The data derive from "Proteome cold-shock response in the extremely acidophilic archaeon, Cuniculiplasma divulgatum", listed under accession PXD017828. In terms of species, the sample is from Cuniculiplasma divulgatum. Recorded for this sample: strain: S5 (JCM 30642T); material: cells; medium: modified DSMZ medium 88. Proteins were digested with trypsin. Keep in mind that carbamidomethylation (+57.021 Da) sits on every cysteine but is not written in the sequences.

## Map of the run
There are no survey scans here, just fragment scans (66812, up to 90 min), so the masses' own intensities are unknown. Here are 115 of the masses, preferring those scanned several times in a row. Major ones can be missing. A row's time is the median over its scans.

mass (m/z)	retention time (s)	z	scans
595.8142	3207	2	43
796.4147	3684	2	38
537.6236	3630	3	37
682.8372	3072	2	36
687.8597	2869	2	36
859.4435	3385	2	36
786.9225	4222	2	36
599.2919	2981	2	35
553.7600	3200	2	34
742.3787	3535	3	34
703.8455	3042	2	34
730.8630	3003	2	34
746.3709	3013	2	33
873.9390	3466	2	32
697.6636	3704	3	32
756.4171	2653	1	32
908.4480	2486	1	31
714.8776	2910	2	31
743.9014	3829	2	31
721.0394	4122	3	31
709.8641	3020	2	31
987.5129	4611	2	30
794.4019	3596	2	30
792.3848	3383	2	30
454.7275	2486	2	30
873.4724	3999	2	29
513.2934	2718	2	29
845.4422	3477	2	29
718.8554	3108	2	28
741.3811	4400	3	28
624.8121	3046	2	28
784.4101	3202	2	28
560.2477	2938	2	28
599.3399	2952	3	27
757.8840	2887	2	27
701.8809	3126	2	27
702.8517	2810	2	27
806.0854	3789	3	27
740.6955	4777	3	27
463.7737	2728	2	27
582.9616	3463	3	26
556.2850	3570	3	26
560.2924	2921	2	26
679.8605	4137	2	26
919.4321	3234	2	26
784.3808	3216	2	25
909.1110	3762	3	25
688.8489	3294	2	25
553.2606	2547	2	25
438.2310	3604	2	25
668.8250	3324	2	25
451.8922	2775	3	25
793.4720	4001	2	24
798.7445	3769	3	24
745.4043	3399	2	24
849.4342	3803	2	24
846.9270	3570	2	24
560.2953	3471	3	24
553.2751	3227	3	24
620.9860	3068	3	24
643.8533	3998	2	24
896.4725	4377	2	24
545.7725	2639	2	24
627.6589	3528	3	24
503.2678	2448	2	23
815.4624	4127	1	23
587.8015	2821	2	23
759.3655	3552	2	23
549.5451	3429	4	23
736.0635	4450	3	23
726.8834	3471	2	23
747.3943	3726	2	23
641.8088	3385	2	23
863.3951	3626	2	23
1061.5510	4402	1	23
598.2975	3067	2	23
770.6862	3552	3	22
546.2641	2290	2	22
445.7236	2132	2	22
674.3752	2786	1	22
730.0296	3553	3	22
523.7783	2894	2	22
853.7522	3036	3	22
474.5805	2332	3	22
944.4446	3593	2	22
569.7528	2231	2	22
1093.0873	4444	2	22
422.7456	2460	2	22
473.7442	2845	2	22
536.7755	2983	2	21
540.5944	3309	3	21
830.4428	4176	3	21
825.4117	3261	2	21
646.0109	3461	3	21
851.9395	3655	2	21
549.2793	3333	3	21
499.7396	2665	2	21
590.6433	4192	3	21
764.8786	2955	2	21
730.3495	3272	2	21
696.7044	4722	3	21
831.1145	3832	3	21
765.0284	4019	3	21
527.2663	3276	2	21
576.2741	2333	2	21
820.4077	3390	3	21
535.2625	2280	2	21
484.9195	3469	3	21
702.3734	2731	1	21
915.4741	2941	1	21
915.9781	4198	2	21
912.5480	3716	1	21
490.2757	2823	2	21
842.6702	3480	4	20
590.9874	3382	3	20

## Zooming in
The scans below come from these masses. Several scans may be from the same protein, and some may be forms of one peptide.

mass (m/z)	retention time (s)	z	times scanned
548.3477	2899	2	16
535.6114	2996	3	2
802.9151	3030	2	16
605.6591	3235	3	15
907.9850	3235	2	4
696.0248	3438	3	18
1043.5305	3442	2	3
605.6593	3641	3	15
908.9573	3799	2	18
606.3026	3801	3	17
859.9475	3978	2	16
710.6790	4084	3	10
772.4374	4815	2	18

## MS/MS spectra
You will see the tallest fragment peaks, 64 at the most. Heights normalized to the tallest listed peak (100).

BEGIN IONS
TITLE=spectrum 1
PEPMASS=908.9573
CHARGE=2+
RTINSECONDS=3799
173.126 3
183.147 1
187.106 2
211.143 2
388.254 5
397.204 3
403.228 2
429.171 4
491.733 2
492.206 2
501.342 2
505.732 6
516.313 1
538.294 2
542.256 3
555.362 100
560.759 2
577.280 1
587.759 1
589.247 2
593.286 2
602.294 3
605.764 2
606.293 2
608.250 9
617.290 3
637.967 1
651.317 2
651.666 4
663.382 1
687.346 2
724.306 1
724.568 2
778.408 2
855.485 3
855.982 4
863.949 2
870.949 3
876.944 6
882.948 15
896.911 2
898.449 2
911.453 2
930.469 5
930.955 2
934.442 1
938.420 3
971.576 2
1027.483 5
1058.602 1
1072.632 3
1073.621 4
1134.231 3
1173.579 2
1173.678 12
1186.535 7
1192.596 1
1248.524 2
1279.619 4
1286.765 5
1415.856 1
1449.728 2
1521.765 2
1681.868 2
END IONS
Ranked matches:
1. APQAGLSGEDIDFIVER [0.90]
From: Glucose 1-dehydrogenase (CSP5_0708, A0A1N5TVS6)
Assignments: {"403.228": "y3", "516.313": "y4", "538.294": "b6", "663.382": "y5", "778.408": "y6", "1192.596": "y10", "1279.619": "y11", "1449.728": "y13"}

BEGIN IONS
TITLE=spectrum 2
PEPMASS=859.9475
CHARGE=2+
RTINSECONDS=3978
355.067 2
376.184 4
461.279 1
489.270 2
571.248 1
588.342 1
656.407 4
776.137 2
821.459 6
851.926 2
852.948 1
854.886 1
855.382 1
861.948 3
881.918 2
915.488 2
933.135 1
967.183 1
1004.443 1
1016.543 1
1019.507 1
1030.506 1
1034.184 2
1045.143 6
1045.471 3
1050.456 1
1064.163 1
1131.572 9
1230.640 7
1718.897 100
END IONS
Ranked matches:
1. LDFIVDTSGDPATVLR [0.90]
From: Glucose 1-dehydrogenase (CSP5_0708, A0A1N5TVS6)
Assignments: {"376.184": "b3", "461.279": "a4", "489.270": "b4", "588.342": "b5", "656.407": "y6", "915.488": "y9", "1016.543": "y10", "1045.471": "b10-H2O", "1131.572": "y11", "1230.640": "y12", "1718.897": "precursor"}

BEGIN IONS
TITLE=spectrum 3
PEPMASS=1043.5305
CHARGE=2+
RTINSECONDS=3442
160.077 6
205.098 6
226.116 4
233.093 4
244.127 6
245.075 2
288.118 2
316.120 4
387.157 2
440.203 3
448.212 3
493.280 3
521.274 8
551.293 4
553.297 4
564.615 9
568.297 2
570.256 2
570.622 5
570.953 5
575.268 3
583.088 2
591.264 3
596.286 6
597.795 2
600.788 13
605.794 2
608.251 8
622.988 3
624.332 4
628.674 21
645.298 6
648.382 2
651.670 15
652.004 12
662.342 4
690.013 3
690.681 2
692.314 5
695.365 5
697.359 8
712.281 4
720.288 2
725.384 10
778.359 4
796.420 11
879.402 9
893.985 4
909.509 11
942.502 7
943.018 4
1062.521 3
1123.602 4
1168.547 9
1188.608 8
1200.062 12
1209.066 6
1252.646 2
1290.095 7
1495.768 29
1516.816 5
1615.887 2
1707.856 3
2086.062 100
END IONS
Ranked matches:
1. DSPGNVSLKPLVTGICGTDR [0.90]
From: Glucose 1-dehydrogenase (CSP5_0708, A0A1N5TVS6)
Assignments: {"448.212": "y4", "570.256": "b6", "608.251": "y5", "778.359": "y7", "879.402": "y8", "893.985": "y17++", "942.502": "y18++", "1188.608": "y11", "1516.816": "y14", "1615.887": "y15", "2086.062": "precursor"}

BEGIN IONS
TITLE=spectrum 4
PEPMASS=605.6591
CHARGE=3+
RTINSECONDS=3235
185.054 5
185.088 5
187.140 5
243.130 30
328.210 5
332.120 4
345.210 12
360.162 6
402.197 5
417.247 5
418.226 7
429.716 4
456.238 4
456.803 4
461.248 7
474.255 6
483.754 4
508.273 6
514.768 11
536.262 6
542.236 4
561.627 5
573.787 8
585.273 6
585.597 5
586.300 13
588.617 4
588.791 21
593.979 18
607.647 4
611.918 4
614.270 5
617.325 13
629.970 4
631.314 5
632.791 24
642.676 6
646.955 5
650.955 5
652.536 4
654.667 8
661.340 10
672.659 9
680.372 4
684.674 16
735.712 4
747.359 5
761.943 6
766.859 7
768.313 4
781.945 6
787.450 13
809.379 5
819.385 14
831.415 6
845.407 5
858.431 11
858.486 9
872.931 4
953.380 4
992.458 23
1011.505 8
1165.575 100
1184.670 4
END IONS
Ranked matches:
1. VKDTDLGEVAVLTEPTK [0.90]
From: Glucose 1-dehydrogenase (CSP5_0708, A0A1N5TVS6)
Assignments: {"345.210": "y3", "429.716": "b8++", "456.238": "y4-H2O", "474.255": "y4", "514.768": "b10++", "542.236": "b5-NH3", "787.450": "y7", "858.431": "b8", "858.486": "y8", "1011.505": "b10-NH3"}

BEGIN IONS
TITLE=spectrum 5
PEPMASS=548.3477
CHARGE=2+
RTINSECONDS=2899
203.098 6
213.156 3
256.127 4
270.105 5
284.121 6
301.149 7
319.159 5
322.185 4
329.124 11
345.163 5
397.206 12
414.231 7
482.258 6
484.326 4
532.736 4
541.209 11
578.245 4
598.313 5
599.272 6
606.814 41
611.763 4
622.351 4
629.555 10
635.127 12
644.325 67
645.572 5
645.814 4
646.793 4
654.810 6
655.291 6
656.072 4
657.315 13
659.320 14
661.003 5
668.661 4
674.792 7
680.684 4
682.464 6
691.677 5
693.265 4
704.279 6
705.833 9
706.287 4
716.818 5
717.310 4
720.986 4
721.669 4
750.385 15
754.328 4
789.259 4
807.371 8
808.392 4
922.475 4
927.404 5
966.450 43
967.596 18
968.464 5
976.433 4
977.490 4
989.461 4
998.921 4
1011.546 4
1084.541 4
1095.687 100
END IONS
Ranked matches:
1. KGDIVVPIVR [0.90]
From: Glucose 1-dehydrogenase (CSP5_0708, A0A1N5TVS6)
Assignments: {"284.121": "b3-NH3", "301.149": "b3", "397.206": "b4-NH3", "414.231": "b4", "484.326": "y4", "682.464": "y6", "967.596": "y9", "1095.687": "precursor"}

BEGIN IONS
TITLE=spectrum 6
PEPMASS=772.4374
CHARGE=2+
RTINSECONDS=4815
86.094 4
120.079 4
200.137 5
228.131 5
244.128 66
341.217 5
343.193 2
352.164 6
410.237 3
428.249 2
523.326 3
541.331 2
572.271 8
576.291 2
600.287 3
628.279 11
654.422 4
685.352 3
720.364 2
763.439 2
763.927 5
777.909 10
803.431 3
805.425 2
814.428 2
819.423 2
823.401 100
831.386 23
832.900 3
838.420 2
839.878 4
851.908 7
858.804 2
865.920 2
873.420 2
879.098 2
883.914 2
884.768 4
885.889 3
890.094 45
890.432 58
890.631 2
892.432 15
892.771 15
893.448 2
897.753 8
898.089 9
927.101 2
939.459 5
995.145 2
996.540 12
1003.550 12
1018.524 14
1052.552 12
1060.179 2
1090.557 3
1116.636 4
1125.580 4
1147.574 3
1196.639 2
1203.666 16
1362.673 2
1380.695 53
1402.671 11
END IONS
Ranked matches:
1. NLLSLISNLNSDIK [0.90]
From: Homoserine dehydrogenase (CPM_0590, A0A1N5TK36)
Assignments: {"86.094": "imm. L/I", "200.137": "a2", "228.131": "b2", "341.217": "b3", "410.237": "b4-H2O", "428.249": "b4", "523.326": "b5-H2O", "541.331": "b5", "576.291": "y5", "654.422": "b6", "763.439": "precursor-H2O++", "763.927": "precursor-NH3++", "803.431": "y7", "873.420": "y8-NH3", "1003.550": "y9", "1116.636": "y10", "1203.666": "y11"}

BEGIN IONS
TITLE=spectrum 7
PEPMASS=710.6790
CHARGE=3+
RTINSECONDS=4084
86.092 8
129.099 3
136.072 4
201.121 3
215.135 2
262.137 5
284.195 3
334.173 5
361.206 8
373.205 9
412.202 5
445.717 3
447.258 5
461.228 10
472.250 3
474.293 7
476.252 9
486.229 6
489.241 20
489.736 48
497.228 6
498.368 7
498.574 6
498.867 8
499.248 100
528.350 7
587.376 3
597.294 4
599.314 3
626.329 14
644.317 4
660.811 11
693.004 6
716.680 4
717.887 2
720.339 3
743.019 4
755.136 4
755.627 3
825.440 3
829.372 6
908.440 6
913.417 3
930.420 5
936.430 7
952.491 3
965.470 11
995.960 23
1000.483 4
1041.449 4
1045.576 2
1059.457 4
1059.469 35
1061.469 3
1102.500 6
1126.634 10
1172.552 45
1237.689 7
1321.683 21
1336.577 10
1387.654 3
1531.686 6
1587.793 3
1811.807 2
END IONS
Ranked matches: none found

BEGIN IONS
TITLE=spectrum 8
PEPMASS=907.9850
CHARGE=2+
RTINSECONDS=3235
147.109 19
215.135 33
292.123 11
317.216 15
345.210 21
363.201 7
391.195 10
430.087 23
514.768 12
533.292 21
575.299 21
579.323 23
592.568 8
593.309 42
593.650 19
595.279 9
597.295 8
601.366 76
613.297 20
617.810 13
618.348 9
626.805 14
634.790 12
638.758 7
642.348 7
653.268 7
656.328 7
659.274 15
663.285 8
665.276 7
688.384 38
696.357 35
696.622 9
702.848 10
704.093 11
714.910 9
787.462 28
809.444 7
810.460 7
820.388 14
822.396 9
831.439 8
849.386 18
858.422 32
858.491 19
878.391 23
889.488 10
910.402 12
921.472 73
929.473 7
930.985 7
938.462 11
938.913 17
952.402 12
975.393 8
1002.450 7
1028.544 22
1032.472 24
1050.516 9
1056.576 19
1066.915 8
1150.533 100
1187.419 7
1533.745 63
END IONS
Same neutral mass as scan 4, at another charge and at about the same time. Shared peaks include that scan's b8, b10++, y3, y7 and y8.
Ranked matches:
1. VKDTDLGEVAVLTEPTK [0.90]
From: Glucose 1-dehydrogenase (CSP5_0708, A0A1N5TVS6)
Assignments: {"345.210": "y3", "514.768": "b10++", "575.299": "y5", "688.384": "y6", "787.462": "y7", "858.422": "b8", "858.491": "y8", "1028.544": "b10"}

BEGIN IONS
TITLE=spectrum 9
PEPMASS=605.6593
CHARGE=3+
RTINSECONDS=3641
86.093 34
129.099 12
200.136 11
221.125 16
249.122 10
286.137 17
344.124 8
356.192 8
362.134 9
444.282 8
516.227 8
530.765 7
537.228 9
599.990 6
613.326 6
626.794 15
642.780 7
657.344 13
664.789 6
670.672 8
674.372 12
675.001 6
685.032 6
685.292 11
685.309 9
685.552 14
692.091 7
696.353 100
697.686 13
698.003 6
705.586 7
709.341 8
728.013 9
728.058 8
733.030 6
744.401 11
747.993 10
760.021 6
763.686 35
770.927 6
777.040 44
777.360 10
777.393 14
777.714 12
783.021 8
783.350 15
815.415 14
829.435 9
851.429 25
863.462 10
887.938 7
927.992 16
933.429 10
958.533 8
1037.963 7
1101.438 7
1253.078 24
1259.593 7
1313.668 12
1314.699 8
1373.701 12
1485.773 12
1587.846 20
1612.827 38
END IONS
Ranked matches:
1. NITIAGSVDAAEIHYLK [0.60]
2. WLDHLWYMLPRRK picked at isotope +1 [0.05]
3. something else [0.35]
Another sequence also explains some of the peaks.
From: Glucose 1-dehydrogenase (CSP5_0708, A0A1N5TVS6), if the peptide is right
Assignments (best match): {"200.136": "a2", "599.990": "precursor-NH3+++", "657.344": "b7", "1373.701": "y13", "1587.846": "y15"}

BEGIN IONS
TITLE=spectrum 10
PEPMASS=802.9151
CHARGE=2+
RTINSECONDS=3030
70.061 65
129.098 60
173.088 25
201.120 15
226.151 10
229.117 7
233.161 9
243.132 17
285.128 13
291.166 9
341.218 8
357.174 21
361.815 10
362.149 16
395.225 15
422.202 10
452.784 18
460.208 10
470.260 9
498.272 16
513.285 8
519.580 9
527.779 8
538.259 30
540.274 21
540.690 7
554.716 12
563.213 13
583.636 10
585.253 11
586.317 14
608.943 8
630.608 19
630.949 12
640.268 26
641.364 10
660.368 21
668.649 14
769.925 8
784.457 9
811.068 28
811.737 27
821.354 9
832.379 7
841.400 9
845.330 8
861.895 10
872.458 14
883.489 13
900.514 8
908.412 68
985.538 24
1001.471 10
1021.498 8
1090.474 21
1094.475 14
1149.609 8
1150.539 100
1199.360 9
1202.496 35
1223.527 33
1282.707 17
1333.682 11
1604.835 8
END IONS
Ranked matches:
1. TAVNAYITNAPDGGIK [0.90]
From: Glucose 1-dehydrogenase (CSP5_0708, A0A1N5TVS6)
Assignments: {"586.317": "y6", "872.458": "y9", "985.538": "y10", "1333.682": "y13", "1604.835": "precursor"}

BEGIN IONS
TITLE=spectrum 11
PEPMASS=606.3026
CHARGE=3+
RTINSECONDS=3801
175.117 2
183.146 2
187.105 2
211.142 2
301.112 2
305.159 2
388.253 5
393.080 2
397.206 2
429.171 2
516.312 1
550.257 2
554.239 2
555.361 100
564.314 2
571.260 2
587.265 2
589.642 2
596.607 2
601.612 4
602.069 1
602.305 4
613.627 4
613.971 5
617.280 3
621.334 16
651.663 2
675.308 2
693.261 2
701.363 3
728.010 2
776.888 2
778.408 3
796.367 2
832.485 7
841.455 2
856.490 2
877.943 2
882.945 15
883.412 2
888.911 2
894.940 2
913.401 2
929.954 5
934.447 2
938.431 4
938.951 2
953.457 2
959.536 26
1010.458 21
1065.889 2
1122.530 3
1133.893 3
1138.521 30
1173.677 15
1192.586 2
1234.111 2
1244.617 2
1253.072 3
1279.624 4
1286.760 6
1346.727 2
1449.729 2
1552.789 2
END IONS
The same neutral mass as scan 1, at another charge and at about the same time. Recurring here: that scan's y4, y6, y10, y11 and y13.
Ranked matches:
1. APQAGLSGEDIDFIVER [0.90]
From: Glucose 1-dehydrogenase (CSP5_0708, A0A1N5TVS6)
Assignments: {"175.117": "y1", "516.312": "y4", "778.408": "y6", "1192.586": "y10", "1279.624": "y11", "1449.729": "y13"}

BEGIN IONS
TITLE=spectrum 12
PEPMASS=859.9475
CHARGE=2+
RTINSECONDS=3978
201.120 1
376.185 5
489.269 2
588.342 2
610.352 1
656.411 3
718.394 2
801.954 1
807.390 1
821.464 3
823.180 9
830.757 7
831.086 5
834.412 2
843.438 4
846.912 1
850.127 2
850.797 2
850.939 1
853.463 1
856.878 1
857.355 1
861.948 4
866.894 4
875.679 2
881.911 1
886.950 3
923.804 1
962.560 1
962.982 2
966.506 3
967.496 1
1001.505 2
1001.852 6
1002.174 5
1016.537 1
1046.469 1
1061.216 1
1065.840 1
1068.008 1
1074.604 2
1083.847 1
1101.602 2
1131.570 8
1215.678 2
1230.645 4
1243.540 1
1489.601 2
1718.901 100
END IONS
The same precursor as scan 2 and at about the same time. Shared peaks include scan 2's b3, b4, b5, y6, y10, y11 and y12.
Ranked matches:
1. LDFIVDTSGDPATVLR [0.90]
From: Glucose 1-dehydrogenase (CSP5_0708, A0A1N5TVS6)
Assignments: {"201.120": "a2", "376.185": "b3", "489.269": "b4", "588.342": "b5", "656.411": "y6", "850.939": "precursor-H2O++", "1016.537": "y10", "1131.570": "y11", "1230.645": "y12", "1718.901": "precursor"}

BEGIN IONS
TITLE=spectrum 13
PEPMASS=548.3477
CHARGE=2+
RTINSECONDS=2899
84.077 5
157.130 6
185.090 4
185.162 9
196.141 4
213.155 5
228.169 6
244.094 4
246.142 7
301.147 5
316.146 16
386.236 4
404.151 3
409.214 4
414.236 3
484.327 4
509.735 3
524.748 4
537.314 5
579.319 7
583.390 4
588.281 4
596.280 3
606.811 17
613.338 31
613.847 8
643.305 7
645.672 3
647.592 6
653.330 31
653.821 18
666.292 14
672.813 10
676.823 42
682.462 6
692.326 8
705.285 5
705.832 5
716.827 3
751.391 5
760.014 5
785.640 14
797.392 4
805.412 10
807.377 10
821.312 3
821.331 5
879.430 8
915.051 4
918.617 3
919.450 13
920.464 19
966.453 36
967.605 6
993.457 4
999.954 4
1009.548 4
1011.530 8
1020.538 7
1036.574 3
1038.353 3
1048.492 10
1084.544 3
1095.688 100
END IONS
The same precursor as scan 5 and at about the same time. Recurring here: that scan's b3, b4, y4, y6 and y9.
Ranked matches:
1. KGDIVVPIVR [0.90]
From: Glucose 1-dehydrogenase (CSP5_0708, A0A1N5TVS6)
Assignments: {"301.147": "b3", "414.236": "b4", "484.327": "y4", "583.390": "y5", "682.462": "y6", "967.605": "y9", "1095.688": "precursor"}

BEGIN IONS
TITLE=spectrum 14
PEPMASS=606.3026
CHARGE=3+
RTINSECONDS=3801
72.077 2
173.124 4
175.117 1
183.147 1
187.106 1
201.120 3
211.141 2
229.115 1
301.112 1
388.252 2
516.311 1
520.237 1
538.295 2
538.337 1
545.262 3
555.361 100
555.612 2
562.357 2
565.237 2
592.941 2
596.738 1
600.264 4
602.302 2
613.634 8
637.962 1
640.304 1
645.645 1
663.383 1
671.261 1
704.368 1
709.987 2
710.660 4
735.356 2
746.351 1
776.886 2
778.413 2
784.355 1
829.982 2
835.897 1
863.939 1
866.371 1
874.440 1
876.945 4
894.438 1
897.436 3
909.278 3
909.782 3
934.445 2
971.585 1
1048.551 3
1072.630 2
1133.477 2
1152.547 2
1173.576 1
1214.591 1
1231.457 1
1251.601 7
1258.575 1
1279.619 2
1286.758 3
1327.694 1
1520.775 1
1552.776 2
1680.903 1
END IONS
Same precursor as scan 11 and at about the same time. Shared peaks include that scan's y1, y4, y6 and y11.
Ranked matches:
1. APQAGLSGEDIDFIVER [0.90]
From: Glucose 1-dehydrogenase (CSP5_0708, A0A1N5TVS6)
Assignments: {"175.117": "y1", "516.311": "y4", "538.295": "b6", "640.304": "y11++", "663.383": "y5", "778.413": "y6", "1279.619": "y11", "1520.775": "y14"}

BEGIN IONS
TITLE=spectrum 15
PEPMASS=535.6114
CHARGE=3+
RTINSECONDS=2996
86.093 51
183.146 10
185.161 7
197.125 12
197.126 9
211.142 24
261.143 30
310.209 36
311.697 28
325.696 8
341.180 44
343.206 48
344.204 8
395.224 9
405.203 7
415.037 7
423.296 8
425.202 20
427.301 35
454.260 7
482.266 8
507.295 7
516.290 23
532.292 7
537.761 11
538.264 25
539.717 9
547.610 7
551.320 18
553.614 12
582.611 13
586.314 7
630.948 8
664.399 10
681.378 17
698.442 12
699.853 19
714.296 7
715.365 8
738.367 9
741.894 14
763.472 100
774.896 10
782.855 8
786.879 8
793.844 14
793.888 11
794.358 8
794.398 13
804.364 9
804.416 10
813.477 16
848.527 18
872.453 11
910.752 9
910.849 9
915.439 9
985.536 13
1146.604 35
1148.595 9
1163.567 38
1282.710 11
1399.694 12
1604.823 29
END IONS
Same neutral mass as scan 10, at another charge. Recurring here: scan 10's y6, y9 and y10.
Ranked matches:
1. TAVNAYITNAPDGGIK [0.90]
From: Glucose 1-dehydrogenase (CSP5_0708, A0A1N5TVS6)
Assignments: {"586.314": "y6", "715.365": "b7-H2O", "872.453": "y9", "985.536": "y10", "1148.595": "y11", "1604.823": "precursor"}

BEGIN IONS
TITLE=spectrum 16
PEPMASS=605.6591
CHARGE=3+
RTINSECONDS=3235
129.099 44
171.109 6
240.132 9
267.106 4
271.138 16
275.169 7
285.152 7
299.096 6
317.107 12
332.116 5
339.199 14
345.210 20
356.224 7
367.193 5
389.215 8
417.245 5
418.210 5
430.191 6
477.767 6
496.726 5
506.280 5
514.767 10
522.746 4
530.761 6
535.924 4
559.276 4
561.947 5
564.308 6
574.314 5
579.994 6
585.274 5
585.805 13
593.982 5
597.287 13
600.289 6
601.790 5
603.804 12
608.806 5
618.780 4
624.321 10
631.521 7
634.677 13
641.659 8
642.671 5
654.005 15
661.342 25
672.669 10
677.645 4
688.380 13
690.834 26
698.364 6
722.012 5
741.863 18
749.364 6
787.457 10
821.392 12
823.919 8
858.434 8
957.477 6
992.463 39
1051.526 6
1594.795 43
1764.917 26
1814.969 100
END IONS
Same precursor as scan 4 and at about the same time. The peaks in common include that scan's b8, b10++, y3 and y7.
Ranked matches:
1. VKDTDLGEVAVLTEPTK [0.90]
From: Glucose 1-dehydrogenase (CSP5_0708, A0A1N5TVS6)
Assignments: {"271.138": "b5-H2O++", "345.210": "y3", "514.767": "b10++", "559.276": "b5", "564.308": "b11++", "688.380": "y6", "787.457": "y7", "858.434": "b8", "957.477": "b9", "1814.969": "precursor"}

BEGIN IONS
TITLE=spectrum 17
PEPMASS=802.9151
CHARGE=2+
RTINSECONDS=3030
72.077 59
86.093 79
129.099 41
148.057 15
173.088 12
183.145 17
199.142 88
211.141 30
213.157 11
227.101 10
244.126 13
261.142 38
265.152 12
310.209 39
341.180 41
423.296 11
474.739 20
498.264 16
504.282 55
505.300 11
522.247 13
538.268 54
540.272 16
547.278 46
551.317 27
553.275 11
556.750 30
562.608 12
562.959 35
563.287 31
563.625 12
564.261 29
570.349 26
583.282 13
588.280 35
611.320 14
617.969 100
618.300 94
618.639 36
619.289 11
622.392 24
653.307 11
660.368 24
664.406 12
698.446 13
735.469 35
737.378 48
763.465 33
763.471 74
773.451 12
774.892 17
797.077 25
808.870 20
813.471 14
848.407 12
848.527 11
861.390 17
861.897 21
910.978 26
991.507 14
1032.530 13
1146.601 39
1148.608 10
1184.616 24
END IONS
Ranked matches:
1. TAVNAYITNAPDGGIK [0.60]
2. something else [0.40]
From: Glucose 1-dehydrogenase (CSP5_0708, A0A1N5TVS6), if the peptide is right
Assignments: {"1148.608": "y11"}

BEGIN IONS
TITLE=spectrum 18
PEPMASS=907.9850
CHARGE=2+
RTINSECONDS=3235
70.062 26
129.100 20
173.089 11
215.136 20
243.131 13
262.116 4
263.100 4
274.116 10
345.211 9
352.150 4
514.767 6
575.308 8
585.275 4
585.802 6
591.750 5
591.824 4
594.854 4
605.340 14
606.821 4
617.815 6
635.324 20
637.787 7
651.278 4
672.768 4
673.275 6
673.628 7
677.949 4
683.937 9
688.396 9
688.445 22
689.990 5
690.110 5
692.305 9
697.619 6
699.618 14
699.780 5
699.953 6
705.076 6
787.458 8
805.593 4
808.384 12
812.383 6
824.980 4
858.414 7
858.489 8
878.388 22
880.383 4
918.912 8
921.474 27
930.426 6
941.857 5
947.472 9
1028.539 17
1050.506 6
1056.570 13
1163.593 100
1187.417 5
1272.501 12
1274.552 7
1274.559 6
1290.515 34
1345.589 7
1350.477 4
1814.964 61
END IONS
Same precursor as scan 8 and at about the same time. Recurring here: scan 8's b8, b10, b10++, y3, y5, y6, y7 and y8.
Ranked matches:
1. VKDTDLGEVAVLTEPTK [0.90]
From: Glucose 1-dehydrogenase (CSP5_0708, A0A1N5TVS6)
Assignments: {"345.211": "y3", "514.767": "b10++", "575.308": "y5", "688.396": "y6", "787.458": "y7", "858.414": "b8", "858.489": "y8", "1028.539": "b10"}

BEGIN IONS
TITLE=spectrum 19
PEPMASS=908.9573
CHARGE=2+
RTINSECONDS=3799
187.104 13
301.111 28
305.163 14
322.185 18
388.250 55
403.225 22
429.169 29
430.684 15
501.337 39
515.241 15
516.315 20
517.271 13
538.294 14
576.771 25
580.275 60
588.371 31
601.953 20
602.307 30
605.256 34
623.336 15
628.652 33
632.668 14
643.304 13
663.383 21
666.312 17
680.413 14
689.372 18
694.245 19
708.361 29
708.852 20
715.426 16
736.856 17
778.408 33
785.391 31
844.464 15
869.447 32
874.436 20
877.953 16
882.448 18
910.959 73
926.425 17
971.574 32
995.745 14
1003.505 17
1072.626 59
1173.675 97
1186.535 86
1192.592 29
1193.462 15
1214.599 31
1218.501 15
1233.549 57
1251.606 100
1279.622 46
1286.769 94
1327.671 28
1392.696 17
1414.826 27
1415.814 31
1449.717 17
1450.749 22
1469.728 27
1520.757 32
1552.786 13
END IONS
Same precursor as scan 1 and at about the same time. The peaks in common include scan 1's b6, y3, y4, y5, y6, y10, y11 and y13.
Ranked matches:
1. APQAGLSGEDIDFIVER [0.90]
From: Glucose 1-dehydrogenase (CSP5_0708, A0A1N5TVS6)
Assignments: {"403.225": "y3", "516.315": "y4", "538.294": "b6", "663.383": "y5", "778.408": "y6", "926.425": "b10", "1192.592": "y10", "1279.622": "y11", "1392.696": "y12", "1449.717": "y13", "1520.757": "y14"}

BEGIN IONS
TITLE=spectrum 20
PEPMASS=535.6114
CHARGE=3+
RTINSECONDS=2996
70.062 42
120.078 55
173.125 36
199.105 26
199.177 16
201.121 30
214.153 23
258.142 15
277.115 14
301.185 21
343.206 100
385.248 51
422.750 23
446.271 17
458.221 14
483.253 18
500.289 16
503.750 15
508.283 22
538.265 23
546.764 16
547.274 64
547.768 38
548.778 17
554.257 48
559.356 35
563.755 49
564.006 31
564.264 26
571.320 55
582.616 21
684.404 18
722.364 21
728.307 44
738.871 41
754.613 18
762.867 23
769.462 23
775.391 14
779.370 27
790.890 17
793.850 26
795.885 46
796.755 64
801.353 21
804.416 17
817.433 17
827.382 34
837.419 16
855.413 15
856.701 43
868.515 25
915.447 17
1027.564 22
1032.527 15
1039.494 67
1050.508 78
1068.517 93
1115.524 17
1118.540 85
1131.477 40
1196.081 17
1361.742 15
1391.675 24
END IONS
Ranked matches:
1. TAVNAYITNAPDGGIK [0.60]
2. something else [0.40]
From: Glucose 1-dehydrogenase (CSP5_0708, A0A1N5TVS6), if the peptide is right
Assignments: {"855.413": "y9-NH3"}

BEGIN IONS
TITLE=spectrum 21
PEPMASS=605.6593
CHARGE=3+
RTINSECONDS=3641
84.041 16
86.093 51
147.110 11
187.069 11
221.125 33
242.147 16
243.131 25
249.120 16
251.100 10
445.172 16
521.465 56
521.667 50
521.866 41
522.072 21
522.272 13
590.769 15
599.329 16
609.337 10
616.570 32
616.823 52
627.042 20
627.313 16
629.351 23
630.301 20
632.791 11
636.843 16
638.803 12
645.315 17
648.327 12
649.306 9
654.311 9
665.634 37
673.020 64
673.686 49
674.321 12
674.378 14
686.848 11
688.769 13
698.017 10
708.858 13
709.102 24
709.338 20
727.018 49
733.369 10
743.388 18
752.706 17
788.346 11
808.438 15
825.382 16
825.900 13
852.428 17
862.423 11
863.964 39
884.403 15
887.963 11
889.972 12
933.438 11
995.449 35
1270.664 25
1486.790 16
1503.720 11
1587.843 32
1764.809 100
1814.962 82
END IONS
Ranked matches:
1. NITIAGSVDAAEIHYLK [0.60]
2. something else [0.40]
From: Glucose 1-dehydrogenase (CSP5_0708, A0A1N5TVS6), if the peptide is right
Assignments: {"1486.790": "y14", "1587.843": "y15", "1814.962": "precursor"}

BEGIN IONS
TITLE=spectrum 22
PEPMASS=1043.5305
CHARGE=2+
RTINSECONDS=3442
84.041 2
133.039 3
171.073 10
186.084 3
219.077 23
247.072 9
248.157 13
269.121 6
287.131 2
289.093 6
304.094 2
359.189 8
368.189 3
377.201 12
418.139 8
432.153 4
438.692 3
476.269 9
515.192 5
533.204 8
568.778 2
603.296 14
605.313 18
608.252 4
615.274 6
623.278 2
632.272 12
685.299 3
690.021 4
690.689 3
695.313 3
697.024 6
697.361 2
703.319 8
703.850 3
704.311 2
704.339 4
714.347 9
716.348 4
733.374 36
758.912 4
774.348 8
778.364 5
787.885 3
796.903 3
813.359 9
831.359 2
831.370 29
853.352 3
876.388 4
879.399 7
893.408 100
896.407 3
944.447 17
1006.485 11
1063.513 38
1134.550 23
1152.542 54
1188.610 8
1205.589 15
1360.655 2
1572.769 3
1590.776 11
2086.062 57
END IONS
Same precursor as scan 3 and at about the same time. Shared peaks include scan 3's y5, y7, y8 and y11.
Ranked matches:
1. DSPGNVSLKPLVTGICGTDR [0.90]
From: Glucose 1-dehydrogenase (CSP5_0708, A0A1N5TVS6)
Assignments: {"608.252": "y5", "703.319": "y6-H2O", "704.311": "y6-NH3", "758.912": "y14++", "778.364": "y7", "879.399": "y8", "1188.610": "y11", "2086.062": "precursor"}

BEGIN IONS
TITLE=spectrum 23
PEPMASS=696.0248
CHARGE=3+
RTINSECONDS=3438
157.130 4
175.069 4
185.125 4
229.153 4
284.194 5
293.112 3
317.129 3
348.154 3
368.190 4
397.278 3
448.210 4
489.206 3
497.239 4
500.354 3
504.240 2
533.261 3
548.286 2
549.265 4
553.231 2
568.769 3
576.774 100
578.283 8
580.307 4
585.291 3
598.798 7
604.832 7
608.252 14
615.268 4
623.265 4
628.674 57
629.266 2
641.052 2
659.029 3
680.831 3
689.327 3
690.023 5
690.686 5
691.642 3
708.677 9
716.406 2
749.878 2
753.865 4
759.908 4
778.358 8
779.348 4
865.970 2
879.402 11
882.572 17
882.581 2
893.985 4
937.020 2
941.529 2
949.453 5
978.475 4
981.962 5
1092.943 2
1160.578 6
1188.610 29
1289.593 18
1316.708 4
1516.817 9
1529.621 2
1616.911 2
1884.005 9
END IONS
Same neutral mass as scan 3, in a different charge state and at about the same time. Shared peaks include scan 3's y4, y5, y7, y8, y11, y14 and y17++.
Ranked matches:
1. DSPGNVSLKPLVTGICGTDR [0.99]
From: Glucose 1-dehydrogenase (CSP5_0708, A0A1N5TVS6)
Assignments: {"175.069": "a2", "448.210": "y4", "553.231": "b6-NH3", "608.252": "y5", "628.674": "y18+++", "690.023": "precursor-H2O+++", "778.358": "y7", "879.402": "y8", "893.985": "y17++", "978.475": "y9", "1188.610": "y11", "1316.708": "y12", "1516.817": "y14", "1884.005": "y18"}

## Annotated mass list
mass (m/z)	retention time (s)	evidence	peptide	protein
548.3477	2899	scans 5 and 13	KGDIVVPIVR	Glucose 1-dehydrogenase (A0A1N5TVS6)
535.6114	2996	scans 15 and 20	TAVNAYITNAPDGGIK	Glucose 1-dehydrogenase (A0A1N5TVS6)
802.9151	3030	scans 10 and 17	TAVNAYITNAPDGGIK	Glucose 1-dehydrogenase (A0A1N5TVS6)
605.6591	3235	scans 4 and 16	VKDTDLGEVAVLTEPTK	Glucose 1-dehydrogenase (A0A1N5TVS6)
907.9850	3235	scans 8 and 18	VKDTDLGEVAVLTEPTK	Glucose 1-dehydrogenase (A0A1N5TVS6)
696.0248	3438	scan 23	DSPGNVSLKPLVTGICGTDR	Glucose 1-dehydrogenase (A0A1N5TVS6)
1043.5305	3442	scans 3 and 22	DSPGNVSLKPLVTGICGTDR	Glucose 1-dehydrogenase (A0A1N5TVS6)
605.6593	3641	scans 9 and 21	NITIAGSVDAAEIHYLK (uncertain)	Glucose 1-dehydrogenase (A0A1N5TVS6), if the peptide is right
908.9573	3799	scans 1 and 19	APQAGLSGEDIDFIVER	Glucose 1-dehydrogenase (A0A1N5TVS6)
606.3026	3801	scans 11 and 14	APQAGLSGEDIDFIVER	Glucose 1-dehydrogenase (A0A1N5TVS6)
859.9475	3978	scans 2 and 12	LDFIVDTSGDPATVLR	Glucose 1-dehydrogenase (A0A1N5TVS6)
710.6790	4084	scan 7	unknown	-
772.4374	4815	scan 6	NLLSLISNLNSDIK	Homoserine dehydrogenase (A0A1N5TK36)

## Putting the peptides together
- Scans 1, 2, 3, 4, 5, 8, 10, 11, 12, 13, 14, 15, 16, 18, 19, 22 and 23: 6 peptides of Glucose 1-dehydrogenase (CSP5_0708, A0A1N5TVS6). These scans cover residues 2-17, 25-44, 83-92, 139-155, 246-261 and 281-297 of its 361 residues. Scans 9, 17, 20 and 21 may belong here too.